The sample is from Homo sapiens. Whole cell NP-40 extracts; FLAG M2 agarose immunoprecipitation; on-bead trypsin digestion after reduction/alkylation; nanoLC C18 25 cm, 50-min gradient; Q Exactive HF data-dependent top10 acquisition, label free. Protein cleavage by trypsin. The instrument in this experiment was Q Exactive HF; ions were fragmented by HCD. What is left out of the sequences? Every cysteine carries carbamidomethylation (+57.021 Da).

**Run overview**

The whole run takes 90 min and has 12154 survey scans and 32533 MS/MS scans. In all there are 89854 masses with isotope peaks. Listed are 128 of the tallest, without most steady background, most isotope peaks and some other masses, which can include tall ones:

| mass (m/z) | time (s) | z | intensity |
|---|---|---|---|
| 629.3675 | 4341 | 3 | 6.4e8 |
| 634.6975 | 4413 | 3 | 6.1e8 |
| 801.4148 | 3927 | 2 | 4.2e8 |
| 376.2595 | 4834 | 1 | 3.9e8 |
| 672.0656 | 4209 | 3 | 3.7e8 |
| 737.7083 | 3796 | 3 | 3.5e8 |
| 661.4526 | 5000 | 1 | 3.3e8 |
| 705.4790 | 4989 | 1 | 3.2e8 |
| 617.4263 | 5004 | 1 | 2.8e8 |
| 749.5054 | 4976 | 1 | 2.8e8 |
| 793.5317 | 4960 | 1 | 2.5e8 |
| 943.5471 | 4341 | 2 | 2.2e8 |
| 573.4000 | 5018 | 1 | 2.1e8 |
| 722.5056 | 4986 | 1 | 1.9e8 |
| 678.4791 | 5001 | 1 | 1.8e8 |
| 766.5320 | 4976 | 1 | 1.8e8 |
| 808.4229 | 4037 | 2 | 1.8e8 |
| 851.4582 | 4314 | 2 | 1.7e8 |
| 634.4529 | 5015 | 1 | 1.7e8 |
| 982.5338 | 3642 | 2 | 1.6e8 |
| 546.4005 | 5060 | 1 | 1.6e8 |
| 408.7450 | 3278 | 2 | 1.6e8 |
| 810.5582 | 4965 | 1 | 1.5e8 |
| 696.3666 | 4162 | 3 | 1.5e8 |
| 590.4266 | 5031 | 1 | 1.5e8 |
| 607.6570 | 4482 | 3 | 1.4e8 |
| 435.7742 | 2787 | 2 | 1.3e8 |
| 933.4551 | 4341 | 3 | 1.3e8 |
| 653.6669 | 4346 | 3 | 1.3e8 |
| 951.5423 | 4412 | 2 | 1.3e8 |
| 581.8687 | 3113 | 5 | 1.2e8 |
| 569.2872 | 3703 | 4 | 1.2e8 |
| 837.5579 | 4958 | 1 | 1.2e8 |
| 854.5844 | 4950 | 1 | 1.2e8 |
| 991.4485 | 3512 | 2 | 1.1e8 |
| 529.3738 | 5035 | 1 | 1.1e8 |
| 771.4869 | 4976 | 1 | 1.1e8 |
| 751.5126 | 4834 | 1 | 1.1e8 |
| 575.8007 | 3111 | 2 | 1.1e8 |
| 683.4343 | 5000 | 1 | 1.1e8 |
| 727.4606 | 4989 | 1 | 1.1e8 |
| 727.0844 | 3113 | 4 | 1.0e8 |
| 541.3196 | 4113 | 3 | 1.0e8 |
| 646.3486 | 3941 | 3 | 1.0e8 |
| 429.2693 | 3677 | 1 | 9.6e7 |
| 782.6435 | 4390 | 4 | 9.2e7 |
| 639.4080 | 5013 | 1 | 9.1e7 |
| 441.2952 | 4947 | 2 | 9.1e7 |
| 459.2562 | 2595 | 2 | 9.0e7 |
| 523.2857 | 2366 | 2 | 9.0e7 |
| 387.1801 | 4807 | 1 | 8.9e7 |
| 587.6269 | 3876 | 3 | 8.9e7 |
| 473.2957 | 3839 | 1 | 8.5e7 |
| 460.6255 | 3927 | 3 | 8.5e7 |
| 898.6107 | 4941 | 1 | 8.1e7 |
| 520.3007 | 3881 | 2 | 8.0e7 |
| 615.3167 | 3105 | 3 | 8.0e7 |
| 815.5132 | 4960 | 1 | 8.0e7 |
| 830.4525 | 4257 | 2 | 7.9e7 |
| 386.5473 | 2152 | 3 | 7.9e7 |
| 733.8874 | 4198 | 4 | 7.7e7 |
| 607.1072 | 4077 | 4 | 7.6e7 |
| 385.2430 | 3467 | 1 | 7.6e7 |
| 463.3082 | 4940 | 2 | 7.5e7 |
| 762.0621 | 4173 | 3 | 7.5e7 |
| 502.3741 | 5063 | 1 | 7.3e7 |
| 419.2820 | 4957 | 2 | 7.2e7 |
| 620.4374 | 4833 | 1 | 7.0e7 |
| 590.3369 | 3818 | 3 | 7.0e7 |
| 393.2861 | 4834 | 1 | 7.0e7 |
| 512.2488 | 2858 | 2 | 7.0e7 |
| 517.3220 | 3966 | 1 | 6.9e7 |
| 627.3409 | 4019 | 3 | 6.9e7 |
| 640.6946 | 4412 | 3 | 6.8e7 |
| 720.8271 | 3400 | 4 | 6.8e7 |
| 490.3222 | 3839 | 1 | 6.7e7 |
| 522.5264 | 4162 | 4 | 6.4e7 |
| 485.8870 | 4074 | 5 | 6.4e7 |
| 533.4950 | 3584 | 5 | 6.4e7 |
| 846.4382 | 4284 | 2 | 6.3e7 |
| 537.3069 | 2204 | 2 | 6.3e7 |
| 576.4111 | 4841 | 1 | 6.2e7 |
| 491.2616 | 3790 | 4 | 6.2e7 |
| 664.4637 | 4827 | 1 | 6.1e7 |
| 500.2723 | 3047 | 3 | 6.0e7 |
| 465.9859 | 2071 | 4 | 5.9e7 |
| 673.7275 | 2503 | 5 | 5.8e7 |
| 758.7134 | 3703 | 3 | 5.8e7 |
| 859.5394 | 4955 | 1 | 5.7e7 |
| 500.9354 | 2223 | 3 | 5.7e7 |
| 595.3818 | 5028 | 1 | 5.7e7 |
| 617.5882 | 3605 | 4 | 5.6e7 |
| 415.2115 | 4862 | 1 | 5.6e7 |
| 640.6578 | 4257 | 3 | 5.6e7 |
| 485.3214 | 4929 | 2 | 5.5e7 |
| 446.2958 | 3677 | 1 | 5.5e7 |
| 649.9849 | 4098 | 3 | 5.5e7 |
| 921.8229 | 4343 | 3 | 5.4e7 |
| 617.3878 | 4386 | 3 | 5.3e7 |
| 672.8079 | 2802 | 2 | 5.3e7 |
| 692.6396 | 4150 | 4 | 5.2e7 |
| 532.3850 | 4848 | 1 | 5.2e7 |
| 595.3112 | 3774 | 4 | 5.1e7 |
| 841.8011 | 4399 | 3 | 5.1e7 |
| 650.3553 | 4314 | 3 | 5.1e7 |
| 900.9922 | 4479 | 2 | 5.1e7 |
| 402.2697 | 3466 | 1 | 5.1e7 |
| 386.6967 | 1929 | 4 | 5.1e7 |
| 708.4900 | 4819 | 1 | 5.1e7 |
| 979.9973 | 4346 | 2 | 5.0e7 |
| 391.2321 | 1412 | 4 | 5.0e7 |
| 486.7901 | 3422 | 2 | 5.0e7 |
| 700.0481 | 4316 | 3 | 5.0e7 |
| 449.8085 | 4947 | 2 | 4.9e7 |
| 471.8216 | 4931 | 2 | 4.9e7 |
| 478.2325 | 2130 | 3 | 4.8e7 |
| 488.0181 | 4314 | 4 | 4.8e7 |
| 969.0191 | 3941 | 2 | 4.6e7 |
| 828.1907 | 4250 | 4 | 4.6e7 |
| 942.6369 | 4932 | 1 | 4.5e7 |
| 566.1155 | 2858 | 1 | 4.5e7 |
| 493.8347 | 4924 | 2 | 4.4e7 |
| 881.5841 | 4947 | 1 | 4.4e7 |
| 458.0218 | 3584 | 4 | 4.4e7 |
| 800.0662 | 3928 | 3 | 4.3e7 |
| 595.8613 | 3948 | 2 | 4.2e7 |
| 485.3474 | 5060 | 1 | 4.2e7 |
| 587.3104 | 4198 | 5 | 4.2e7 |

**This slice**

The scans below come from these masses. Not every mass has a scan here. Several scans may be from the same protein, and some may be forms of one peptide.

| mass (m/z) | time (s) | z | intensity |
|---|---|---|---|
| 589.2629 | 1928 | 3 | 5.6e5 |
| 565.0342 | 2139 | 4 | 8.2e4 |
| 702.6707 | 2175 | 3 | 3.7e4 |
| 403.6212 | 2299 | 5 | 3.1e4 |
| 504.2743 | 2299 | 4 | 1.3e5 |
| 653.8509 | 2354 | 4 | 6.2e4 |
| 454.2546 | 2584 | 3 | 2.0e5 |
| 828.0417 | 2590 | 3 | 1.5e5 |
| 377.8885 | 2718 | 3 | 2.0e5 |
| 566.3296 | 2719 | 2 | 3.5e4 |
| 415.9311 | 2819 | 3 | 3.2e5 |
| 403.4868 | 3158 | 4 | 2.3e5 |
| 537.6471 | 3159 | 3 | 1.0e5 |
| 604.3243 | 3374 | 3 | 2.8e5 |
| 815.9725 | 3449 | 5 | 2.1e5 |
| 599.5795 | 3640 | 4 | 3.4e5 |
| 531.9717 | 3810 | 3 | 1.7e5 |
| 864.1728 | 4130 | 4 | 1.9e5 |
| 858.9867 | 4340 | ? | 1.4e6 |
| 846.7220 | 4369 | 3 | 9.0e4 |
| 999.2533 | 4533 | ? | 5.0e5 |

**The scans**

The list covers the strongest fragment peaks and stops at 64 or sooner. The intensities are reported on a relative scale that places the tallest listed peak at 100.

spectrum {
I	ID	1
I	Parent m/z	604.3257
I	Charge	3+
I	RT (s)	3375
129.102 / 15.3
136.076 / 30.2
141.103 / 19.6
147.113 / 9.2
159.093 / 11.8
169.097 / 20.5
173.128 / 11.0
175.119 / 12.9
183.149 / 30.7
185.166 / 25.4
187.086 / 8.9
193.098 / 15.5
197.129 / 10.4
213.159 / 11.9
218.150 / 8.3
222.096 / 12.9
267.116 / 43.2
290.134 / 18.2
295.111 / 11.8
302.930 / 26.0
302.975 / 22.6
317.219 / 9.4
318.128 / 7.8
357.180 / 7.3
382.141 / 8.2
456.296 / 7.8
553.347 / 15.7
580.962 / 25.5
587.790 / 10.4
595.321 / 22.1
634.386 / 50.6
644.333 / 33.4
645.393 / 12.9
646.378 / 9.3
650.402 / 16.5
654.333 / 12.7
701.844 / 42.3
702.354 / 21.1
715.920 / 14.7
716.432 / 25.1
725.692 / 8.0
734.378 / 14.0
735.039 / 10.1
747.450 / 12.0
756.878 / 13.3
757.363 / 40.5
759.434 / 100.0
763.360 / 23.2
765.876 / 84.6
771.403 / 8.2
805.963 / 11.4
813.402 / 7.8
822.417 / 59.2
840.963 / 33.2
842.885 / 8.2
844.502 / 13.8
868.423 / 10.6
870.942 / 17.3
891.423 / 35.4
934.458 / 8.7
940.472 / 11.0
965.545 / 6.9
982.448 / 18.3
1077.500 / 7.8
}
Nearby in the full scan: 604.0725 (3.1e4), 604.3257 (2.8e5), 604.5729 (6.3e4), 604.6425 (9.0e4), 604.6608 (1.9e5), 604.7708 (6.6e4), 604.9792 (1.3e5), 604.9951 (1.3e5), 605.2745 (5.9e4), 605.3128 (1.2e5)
Interpreted peaks:
| m/z | ion |
|---|---|
| 147.113 | y1 +K |
| 317.219 | y3 +IG |
| 645.393 | y6 +NTI |
| 716.432 | y7 +A |
| 595.321 | b6 |
| 868.423 | b9 +SDA |
| 982.448 | b10 +N |
| 129.102 | y1-H2O |
Peptide: VASSHISDANLANTIIGK
Match probability: 90%
Runners-up: none found

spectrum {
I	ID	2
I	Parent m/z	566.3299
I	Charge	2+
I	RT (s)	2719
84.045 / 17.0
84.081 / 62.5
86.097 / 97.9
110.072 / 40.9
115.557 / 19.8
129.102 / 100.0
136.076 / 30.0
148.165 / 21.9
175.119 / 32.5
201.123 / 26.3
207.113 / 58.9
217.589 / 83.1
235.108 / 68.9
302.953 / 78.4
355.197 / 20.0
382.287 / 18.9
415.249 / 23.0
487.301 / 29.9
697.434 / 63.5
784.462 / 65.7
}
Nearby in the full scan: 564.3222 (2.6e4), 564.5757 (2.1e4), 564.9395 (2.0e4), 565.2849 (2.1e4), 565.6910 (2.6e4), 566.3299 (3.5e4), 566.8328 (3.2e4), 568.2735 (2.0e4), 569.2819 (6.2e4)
Interpreted peaks:
| m/z | ion |
|---|---|
| 175.119 | y1 +R |
| 487.301 | y4 +PSK |
| 697.434 | y6 +PI |
| 784.462 | y7 +S |
| 235.108 | b2 +SF |
| 207.113 | a2 |
| 201.123 | internal IS |
| 84.081 | imm(K-NH3) |
| 86.097 | imm(L/I) |
Peptide: SFISPIPSKR
Match probability: 99%
Runners-up: none found

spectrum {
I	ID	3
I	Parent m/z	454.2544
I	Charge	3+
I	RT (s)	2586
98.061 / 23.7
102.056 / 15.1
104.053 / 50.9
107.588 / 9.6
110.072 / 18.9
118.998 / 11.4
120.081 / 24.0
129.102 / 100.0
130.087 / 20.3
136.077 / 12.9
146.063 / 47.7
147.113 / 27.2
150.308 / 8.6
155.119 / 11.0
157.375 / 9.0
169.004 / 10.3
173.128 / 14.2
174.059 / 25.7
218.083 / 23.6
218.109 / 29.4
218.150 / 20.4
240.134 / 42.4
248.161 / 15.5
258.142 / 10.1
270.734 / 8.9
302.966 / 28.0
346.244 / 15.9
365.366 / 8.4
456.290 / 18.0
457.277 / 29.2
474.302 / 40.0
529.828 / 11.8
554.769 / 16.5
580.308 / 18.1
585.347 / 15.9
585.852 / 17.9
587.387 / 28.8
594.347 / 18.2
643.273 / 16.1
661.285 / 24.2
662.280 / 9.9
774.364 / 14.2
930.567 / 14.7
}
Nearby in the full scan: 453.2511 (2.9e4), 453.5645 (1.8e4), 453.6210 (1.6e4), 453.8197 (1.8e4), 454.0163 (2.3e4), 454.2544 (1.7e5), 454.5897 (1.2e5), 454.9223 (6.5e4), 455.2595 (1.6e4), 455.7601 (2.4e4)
Interpreted peaks:
| m/z | ion |
|---|---|
| 147.113 | y1 +K |
| 218.150 | y2 +A |
| 346.244 | y3 +K |
| 474.302 | y4 +Q |
| 587.387 | y5 +I |
| 930.567 | y8 +TEL |
| 529.828 | y9++ +K |
| 594.347 | y10++ +E |
| 174.059 | b1 +[+42.0106]-M |
| 661.285 | b5 |
| 774.364 | b6 +L |
| 129.102 | y1-H2O |
| 130.087 | y1-NH3 |
| 456.290 | y4-H2O |
| 457.277 | y4-NH3 |
| 585.347 | y10-H2O++ |
| 643.273 | b5-H2O |
| 146.063 | a1 |
| 240.134 | internal EK-H2O |
| 258.142 | internal EK |
| 102.056 | imm(E) |
| 104.053 | imm(M) |
| 585.852 | y10-H2O++ M+1 |
Peptide: [+42.0106]-MEKTELIQKAK
Match probability: 99%
Runners-up: none found

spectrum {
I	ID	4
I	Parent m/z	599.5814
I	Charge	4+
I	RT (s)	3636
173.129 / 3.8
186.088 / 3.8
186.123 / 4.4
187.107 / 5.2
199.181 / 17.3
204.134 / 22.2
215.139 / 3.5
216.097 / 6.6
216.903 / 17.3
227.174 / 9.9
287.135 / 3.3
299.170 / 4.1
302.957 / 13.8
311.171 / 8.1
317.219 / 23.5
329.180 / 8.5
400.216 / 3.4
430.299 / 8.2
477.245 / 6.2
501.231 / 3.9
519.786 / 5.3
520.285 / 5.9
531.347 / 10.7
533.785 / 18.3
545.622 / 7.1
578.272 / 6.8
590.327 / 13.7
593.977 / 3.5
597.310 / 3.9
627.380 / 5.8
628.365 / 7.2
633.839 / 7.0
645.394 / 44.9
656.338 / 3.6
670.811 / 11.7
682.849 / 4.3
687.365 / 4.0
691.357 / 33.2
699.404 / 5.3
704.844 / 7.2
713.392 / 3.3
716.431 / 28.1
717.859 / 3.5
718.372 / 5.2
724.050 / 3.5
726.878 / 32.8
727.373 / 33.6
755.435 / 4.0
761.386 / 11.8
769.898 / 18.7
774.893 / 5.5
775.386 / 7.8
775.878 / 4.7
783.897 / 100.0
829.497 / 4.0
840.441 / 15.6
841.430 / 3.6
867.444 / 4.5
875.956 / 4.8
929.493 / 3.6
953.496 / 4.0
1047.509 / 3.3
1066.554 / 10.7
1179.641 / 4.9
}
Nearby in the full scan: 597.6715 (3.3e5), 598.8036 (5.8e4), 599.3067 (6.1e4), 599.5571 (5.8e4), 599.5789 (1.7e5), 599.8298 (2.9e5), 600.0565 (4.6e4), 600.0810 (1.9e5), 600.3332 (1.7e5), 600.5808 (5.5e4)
Against scan 1, this peptide measures about 584.34 Da heavier. Shared peaks include scan 1's y3, y6 and y7. Moved by the same mass: that scan's b6 to 1179.641 (b11 here).
Interpreted peaks:
| m/z | ion |
|---|---|
| 204.134 | y2 +GK |
| 317.219 | y3 +I |
| 430.299 | y4 +I |
| 531.347 | y5 +T |
| 645.394 | y6 +N |
| 716.431 | y7 +A |
| 227.174 | b2 +IL |
| 755.435 | b7 |
| 929.493 | b9 +SS |
| 1066.554 | b10 +H |
| 533.785 | b10++ |
| 1179.641 | b11 +I |
| 590.327 | b11++ |
| 633.839 | b12++ +S |
| 691.357 | b13++ +D |
| 726.878 | b14++ +A |
| 783.897 | b15++ +N |
| 840.441 | b16++ +L |
| 875.956 | b17++ +A |
| 186.123 | y2-H2O |
| 187.107 | y2-NH3 |
| 627.380 | y6-H2O |
| 628.365 | y6-NH3 |
| 699.404 | y7-NH3 |
| 682.849 | b13-NH3++ |
| 717.859 | b14-H2O++ |
| 718.372 | b14-NH3++ |
| 774.893 | b15-H2O++ |
| 775.386 | b15-NH3++ |
| 867.444 | b17-NH3++ |
| 199.181 | a2 |
| 186.088 | internal AN |
| 215.139 | internal TI |
| 216.097 | internal NT |
| 287.135 | internal ANT |
| 299.170 | internal ANL |
| 311.171 | internal NTI-H2O |
| 329.180 | internal NTI |
| 400.216 | internal LANT |
| 727.373 | b14++ M+1 |
Peptide: ILSDRVASSHISDANLANTIIGK
Match probability: 99%
Runners-up: none found

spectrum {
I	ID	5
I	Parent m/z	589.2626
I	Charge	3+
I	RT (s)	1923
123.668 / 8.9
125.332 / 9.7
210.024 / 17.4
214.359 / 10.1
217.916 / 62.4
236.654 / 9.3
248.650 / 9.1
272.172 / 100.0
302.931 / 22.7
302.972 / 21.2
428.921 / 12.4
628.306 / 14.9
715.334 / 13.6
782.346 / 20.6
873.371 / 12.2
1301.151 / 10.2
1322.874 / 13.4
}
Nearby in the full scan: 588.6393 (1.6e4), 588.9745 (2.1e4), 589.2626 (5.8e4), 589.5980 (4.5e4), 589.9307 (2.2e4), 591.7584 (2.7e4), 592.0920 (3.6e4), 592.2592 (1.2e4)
Interpreted peaks:
| m/z | ion |
|---|---|
| 272.172 | y2 +PR |
| 628.306 | y6 |
| 715.334 | y7 +S |
| 782.346 | b9 |
Peptide: HVEASGGSGPGDSGPSDPR
Match probability: 60%
Runners-up: anything else [40%]

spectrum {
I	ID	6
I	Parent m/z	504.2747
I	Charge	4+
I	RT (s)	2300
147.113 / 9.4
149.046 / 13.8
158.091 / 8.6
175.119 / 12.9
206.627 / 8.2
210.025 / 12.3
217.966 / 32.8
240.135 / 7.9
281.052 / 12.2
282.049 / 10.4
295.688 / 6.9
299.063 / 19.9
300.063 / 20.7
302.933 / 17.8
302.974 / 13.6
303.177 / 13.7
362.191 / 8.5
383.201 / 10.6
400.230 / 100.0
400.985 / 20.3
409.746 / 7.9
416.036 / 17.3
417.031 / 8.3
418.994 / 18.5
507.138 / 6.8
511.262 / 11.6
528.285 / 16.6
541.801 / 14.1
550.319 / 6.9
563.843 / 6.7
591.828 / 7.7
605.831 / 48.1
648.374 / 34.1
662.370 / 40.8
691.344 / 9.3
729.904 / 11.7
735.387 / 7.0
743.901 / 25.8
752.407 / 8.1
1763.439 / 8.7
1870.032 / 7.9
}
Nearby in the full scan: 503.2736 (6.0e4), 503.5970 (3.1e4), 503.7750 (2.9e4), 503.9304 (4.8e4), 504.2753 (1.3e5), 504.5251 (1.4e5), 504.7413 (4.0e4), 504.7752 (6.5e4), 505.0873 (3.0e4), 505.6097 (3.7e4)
Interpreted peaks:
| m/z | ion |
|---|---|
| 175.119 | y1 +R |
| 303.177 | y3 +GA |
| 400.230 | y4 +P |
| 528.285 | y5 +Q |
| 541.801 | b9++ |
| 605.831 | b10++ +Q |
| 662.370 | b11++ +L |
| 743.901 | b12++ +Y |
| 158.091 | y1-NH3 |
| 383.201 | y4-NH3 |
| 511.262 | y5-NH3 |
| 735.387 | b12-NH3++ |
Peptide: IRNKDRPAMQLYQPGAR
Match probability: 90%
Runners-up: none found

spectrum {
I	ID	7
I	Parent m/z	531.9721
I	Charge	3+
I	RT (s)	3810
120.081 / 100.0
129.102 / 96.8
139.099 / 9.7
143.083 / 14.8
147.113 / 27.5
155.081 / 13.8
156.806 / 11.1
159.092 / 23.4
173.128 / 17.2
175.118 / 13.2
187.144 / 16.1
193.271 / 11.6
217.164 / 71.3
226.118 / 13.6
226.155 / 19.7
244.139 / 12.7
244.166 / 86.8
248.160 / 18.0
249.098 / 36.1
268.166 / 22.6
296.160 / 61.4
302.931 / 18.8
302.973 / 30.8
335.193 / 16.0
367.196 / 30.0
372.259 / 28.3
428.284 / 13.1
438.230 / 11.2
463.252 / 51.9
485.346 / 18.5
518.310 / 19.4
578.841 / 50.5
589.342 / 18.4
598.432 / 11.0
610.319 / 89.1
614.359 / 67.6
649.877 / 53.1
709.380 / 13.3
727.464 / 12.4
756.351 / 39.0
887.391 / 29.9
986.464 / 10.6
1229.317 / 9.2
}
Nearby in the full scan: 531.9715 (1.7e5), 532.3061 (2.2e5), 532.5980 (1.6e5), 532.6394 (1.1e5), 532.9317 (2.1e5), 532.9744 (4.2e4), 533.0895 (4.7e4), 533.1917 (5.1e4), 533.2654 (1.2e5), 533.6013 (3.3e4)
Interpreted peaks:
| m/z | ion |
|---|---|
| 147.113 | y1 +K |
| 244.166 | y2 +P |
| 372.259 | y3 +K |
| 485.346 | y4 +I |
| 598.432 | y5 +L |
| 727.464 | y6 +E |
| 428.284 | y7++ +K |
| 578.841 | y9++ +WD |
| 614.359 | y10++ +A |
| 649.877 | y11++ +A |
| 296.160 | b3 +[-17.0265]-QAL |
| 367.196 | b4 +A |
| 438.230 | b5 +A |
| 129.102 | y1-H2O |
| 226.155 | y2-H2O |
| 155.081 | a2 |
| 268.166 | a3 |
| 159.092 | imm(W) |
Peptide: [-17.0265]-QALAAWDKELIKPK
Match probability: 99%
Runners-up: none found
Further peaks fit a co-eluting peptide: KTYTFDMVFGASTK, 3+, precursor 532.60. Ions: y2 248.160, y3 335.193, y5 463.252, y6 610.319, b6 756.351, b7 887.391, b8 986.464

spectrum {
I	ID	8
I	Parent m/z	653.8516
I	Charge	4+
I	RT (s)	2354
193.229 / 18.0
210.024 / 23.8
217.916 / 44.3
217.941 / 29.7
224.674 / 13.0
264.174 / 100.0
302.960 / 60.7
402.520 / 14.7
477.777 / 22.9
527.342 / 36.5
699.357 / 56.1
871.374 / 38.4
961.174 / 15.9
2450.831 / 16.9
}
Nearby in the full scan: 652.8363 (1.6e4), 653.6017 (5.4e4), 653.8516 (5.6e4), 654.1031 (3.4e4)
Interpreted peaks:
| m/z | ion |
|---|---|
| 527.342 | y4 |
| 264.174 | y4++ |
| 477.777 | y8++ |
| 699.357 | y13++ |
Peptide: ILKTVNATGSSAAPGSSDKPSDPRVR with an M+1 precursor
Match probability: 60%
Runners-up: anything else [40%]

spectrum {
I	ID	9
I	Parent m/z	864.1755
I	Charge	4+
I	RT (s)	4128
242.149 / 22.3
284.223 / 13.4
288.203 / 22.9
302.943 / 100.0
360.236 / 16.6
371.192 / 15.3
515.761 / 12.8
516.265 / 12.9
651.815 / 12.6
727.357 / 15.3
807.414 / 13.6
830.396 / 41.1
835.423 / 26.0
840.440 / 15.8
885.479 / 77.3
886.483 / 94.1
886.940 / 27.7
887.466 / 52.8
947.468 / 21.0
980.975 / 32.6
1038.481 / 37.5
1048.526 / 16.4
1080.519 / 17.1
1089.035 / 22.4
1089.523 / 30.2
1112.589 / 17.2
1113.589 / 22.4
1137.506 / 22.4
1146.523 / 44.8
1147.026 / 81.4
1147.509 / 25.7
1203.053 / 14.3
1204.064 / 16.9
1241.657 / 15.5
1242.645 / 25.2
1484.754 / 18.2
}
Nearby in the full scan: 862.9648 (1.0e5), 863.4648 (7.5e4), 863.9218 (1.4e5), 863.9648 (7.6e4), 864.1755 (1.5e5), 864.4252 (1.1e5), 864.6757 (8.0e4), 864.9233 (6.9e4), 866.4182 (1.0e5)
Interpreted peaks:
| m/z | ion |
|---|---|
| 360.236 | y3 +KGR |
| 835.423 | y8 |
| 651.815 | y13++ |
| 830.396 | y16++ +EDL |
| 886.940 | y17++ +L |
| 980.975 | y19++ +ST |
| 1038.481 | y20++ +D |
| 1089.035 | y21++ +T |
| 1146.523 | y22++ +D |
| 1203.053 | y23++ +L |
| 947.468 | b8 |
| 1048.526 | b9 +T |
| 1080.519 | y21-NH3++ |
| 1137.506 | y22-H2O++ |
| 515.761 | b9-H2O++ |
| 516.265 | b9-NH3++ |
| 1147.026 | y22++ M+1 |
Peptide: LSVKDFEQTLDTDSTLEDLSGHSVSVSSDKGR with an M+1 precursor
Match probability: 90%
Runners-up: none found

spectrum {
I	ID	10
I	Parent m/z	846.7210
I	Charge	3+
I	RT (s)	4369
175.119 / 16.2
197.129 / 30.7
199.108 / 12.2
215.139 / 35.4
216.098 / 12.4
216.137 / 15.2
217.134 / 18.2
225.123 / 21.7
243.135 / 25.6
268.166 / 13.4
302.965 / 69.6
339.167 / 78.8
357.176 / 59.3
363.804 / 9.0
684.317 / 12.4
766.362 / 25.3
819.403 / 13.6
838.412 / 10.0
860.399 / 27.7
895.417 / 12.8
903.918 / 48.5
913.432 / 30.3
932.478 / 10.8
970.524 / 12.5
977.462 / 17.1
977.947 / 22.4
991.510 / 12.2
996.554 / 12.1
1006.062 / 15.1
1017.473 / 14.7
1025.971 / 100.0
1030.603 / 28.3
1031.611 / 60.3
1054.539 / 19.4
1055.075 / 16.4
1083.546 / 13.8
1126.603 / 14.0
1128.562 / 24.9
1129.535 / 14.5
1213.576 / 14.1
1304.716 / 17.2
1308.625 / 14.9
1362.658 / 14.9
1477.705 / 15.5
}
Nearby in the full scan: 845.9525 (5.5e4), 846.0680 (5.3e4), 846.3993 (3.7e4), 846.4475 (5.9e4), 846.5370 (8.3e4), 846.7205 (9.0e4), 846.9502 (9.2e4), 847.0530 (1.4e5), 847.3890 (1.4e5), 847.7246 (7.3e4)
Interpreted peaks:
| m/z | ion |
|---|---|
| 175.119 | y1 +R |
| 766.362 | y6 |
| 913.432 | y7 +F |
| 1128.562 | y9 +SK |
| 1362.658 | y11 +SF |
| 1477.705 | y12 +D |
| 860.399 | y15++ +GGQ |
| 903.918 | y16++ +S |
| 977.462 | y17++ +F |
| 1025.971 | y18++ +P |
| 243.135 | b2 +EL |
| 357.176 | b3 +N |
| 895.417 | y7-H2O |
| 1017.473 | y18-NH3++ |
| 225.123 | b2-H2O |
| 339.167 | b3-H2O |
| 215.139 | a2 |
| 216.137 | internal SK |
Peptide: ELNMPFSGGQDSFSKFTMEMVR
Match probability: 99%
Runners-up: none found

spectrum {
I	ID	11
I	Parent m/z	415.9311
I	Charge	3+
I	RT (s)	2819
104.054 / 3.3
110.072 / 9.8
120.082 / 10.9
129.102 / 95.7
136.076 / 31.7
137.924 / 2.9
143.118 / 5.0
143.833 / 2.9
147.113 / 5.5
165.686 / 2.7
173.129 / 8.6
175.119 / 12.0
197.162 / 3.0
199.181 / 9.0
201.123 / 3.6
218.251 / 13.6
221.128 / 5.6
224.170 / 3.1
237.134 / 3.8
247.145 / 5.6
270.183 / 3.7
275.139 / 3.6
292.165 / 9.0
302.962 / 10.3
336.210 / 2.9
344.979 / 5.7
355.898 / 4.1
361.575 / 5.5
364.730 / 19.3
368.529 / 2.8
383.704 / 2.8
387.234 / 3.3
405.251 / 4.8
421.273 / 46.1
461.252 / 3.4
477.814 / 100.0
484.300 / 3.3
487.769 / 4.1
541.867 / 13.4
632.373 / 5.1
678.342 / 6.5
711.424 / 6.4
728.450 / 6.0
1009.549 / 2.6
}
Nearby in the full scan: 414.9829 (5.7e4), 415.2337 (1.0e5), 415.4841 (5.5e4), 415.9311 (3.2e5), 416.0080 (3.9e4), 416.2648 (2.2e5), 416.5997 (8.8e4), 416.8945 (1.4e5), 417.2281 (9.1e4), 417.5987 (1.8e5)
Interpreted peaks:
| m/z | ion |
|---|---|
| 175.119 | y1 +R |
| 728.450 | y7 |
| 364.730 | y7++ |
| 421.273 | y8++ +L |
| 477.814 | y9++ +L |
| 541.867 | y10++ +K |
| 361.575 | y10+++ |
| 292.165 | b2 +YK |
| 405.251 | b3 +L |
| 632.373 | b6 +LGG |
| 484.300 | y4-NH3 |
| 711.424 | y7-NH3 |
| 275.139 | b2-NH3 |
| 387.234 | b3-H2O |
| 136.076 | imm(Y) |
Peptide: YKLLGGLAVRR
Match probability: 99%
Runners-up: none found

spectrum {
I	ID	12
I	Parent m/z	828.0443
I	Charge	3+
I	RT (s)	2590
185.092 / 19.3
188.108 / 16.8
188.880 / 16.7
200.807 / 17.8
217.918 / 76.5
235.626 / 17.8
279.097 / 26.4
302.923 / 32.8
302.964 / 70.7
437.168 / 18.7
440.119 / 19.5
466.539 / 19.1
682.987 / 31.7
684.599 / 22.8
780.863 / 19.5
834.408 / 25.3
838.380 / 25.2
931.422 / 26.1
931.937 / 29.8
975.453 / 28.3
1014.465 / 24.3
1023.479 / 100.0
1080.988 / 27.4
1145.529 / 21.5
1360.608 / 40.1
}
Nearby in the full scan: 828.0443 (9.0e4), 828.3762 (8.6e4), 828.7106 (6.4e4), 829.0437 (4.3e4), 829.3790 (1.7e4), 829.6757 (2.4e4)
Interpreted peaks:
| m/z | ion |
|---|---|
| 834.408 | y9 |
| 1145.529 | y12 +HSS |
| 1360.608 | y14 +SQ |
| 780.863 | y16++ +VT |
| 838.380 | y17++ +D |
| 931.422 | y19++ +SV |
| 1023.479 | y21++ +PS |
| 1080.988 | y22++ +D |
| 437.168 | b4 |
| 1014.465 | y21-H2O++ |
| 185.092 | internal PS |
| 279.097 | internal YD |
Peptide: SAYDPSSVDVTSQHSSGAQSAASSR
Match probability: 90%
Runners-up: none found

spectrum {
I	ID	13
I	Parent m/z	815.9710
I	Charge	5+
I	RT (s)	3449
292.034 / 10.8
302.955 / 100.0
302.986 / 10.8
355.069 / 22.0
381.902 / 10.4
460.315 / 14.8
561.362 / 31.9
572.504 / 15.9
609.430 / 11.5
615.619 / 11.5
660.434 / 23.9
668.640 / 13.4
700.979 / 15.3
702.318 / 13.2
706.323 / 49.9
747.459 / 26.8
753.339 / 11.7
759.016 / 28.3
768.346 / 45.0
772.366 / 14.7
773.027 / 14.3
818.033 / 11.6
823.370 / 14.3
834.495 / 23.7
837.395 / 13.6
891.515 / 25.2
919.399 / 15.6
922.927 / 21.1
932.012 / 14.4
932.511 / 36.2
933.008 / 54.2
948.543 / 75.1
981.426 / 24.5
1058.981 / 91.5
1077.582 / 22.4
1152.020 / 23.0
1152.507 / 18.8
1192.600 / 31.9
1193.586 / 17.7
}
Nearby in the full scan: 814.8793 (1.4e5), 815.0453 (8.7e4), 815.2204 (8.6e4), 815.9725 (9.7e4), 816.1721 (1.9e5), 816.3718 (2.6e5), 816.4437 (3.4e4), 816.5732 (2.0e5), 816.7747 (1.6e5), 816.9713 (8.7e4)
Interpreted peaks:
| m/z | ion |
|---|---|
| 460.315 | y4 |
| 561.362 | y5 +T |
| 660.434 | y6 +V |
| 747.459 | y7 +S |
| 834.495 | y8 +S |
| 891.515 | y9 +G |
| 948.543 | y10 +G |
| 1077.582 | y11 +E |
| 1192.600 | y12 +D |
| 922.927 | b16++ |
| 615.619 | b16+++ |
| 1058.981 | b19++ +TGN |
| 706.323 | b19+++ |
| 1152.020 | b20++ +W |
| 768.346 | b20+++ |
Peptide: RLAESSKQDRENEEGDTGNWYSSDEDEGGSSVTSILK
Match probability: 90%
Runners-up: none found

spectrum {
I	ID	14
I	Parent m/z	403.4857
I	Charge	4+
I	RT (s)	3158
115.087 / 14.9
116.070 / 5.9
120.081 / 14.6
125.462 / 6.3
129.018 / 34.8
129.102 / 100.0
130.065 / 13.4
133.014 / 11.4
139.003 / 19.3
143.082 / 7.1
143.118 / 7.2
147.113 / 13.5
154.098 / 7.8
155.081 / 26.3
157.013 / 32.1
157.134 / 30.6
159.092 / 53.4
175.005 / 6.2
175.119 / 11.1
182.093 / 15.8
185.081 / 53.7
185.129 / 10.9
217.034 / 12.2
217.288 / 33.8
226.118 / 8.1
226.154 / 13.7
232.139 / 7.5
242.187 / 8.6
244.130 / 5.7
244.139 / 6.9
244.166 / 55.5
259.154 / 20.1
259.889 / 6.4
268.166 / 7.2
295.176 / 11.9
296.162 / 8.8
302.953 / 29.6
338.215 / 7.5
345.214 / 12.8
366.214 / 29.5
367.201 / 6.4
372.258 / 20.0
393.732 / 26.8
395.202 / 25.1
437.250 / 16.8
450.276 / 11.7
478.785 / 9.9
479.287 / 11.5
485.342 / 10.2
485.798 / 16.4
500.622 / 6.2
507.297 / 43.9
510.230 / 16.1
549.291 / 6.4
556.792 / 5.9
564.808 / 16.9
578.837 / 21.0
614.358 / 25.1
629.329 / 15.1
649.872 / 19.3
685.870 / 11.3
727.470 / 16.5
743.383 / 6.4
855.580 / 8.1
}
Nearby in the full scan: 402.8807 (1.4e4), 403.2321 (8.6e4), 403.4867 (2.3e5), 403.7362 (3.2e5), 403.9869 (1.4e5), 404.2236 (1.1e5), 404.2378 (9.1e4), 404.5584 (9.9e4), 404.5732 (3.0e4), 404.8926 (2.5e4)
Compared with scan 7, this peptide measures about 17.02 Da heavier. The peaks in common include that scan's y1, y2, y3, y4, y6, y9++, y10++ and y11++.
Interpreted peaks:
| m/z | ion |
|---|---|
| 147.113 | y1 +K |
| 244.166 | y2 +P |
| 372.258 | y3 +K |
| 485.342 | y4 +I |
| 727.470 | y6 +EL |
| 485.798 | y8++ +DK |
| 578.837 | y9++ +W |
| 614.358 | y10++ +A |
| 649.872 | y11++ +A |
| 129.102 | y1-H2O |
| 226.154 | y2-H2O |
| 182.093 | b2-H2O |
| 295.176 | b3-H2O |
| 296.162 | b3-NH3 |
| 366.214 | b4-H2O |
| 367.201 | b4-NH3 |
| 437.250 | b5-H2O |
| 159.092 | imm(W) |
Peptide: QALAAWDKELIKPK
Match probability: 99%
Runners-up: none found

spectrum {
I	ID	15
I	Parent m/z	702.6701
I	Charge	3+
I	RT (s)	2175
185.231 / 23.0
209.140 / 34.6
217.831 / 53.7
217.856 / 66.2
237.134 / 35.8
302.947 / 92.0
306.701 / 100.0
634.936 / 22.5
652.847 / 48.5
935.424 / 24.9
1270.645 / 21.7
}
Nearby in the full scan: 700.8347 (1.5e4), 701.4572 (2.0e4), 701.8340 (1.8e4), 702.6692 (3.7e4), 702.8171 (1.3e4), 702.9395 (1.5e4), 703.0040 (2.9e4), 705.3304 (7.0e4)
Interpreted peaks:
| m/z | ion |
|---|---|
| 306.701 | y5++ |
| 935.424 | y20++ |
| 237.134 | b2 +HV |
| 209.140 | a2 |
Peptide: HVEASGGSGPGDSGPSDPRLAR
Match probability: 60%
Runners-up: anything else [40%]

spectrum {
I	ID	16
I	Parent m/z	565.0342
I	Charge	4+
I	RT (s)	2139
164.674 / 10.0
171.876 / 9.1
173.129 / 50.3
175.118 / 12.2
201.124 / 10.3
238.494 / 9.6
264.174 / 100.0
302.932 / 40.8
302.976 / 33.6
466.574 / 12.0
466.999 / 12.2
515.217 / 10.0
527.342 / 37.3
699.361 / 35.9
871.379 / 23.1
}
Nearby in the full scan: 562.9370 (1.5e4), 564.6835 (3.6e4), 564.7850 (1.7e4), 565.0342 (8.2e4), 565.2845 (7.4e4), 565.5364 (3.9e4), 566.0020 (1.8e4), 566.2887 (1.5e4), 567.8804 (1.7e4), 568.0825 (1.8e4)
Interpreted peaks:
| m/z | ion |
|---|---|
| 175.118 | y1 +R |
| 527.342 | y4 +PRV |
| 264.174 | y4++ |
| 699.361 | y13++ |
| 466.574 | y13+++ |
| 201.124 | b2 +TV |
| 173.129 | a2 |
Peptide: TVNATGSSAAPGSSDKPSDPRVR
Match probability: 60%
Runners-up: anything else [40%]

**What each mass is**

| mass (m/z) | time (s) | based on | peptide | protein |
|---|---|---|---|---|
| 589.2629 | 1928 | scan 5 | HVEASGGSGPGDSGPSDPR (uncertain) | ZC3H4, if the peptide is right |
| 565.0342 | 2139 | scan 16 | TVNATGSSAAPGSSDKPSDPRVR (uncertain) | ZC3H4, if the peptide is right |
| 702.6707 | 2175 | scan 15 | HVEASGGSGPGDSGPSDPRLAR (uncertain) | ZC3H4, if the peptide is right |
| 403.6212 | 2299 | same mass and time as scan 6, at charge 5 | IRNKDRPAMQLYQPGAR | UPF3B |
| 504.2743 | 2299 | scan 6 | IRNKDRPAMQLYQPGAR | UPF3B |
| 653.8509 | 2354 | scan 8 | ILKTVNATGSSAAPGSSDKPSDPRVR with an M+1 precursor (uncertain) | ZC3H4, if the peptide is right |
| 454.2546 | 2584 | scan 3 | [+42.0106]-MEKTELIQKAK | YWHAQ |
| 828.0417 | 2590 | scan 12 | SAYDPSSVDVTSQHSSGAQSAASSR | CEP350 |
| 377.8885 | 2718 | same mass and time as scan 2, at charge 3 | SFISPIPSKR | TCF20 |
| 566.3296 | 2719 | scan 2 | SFISPIPSKR | TCF20 |
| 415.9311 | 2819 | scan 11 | YKLLGGLAVRR | RPS3 |
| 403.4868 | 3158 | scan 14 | QALAAWDKELIKPK | CEP350 |
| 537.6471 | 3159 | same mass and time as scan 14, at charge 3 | QALAAWDKELIKPK | CEP350 |
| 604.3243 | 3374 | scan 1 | VASSHISDANLANTIIGK | SPIN2A (or a close relative) |
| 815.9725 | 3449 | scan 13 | RLAESSKQDRENEEGDTGNWYSSDEDEGGSSVTSILK | ZC3H4 |
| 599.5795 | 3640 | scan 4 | ILSDRVASSHISDANLANTIIGK | SPIN2A (or a close relative) |
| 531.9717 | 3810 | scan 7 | [-17.0265]-QALAAWDKELIKPK | CEP350 |
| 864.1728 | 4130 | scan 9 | LSVKDFEQTLDTDSTLEDLSGHSVSVSSDKGR with an M+1 precursor | CEP350 |
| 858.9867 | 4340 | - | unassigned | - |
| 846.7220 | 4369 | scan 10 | ELNMPFSGGQDSFSKFTMEMVR | CEP350 |
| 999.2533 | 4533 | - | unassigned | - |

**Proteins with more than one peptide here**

- Scans 1 and 4: 2 peptides of Spindlin-2A (SPIN2A, Q99865). These scans cover residues 109-131 of its 258 residues. Each could also come from a close relative.
- Scans 7, 9, 10, 12 and 14: 4 peptides of Centrosome-associated protein 350 (CEP350, Q5VT06). These scans cover residues 1143-1167, 1218-1249, 1664-1685 and 1895-1908 of its 3117 residues.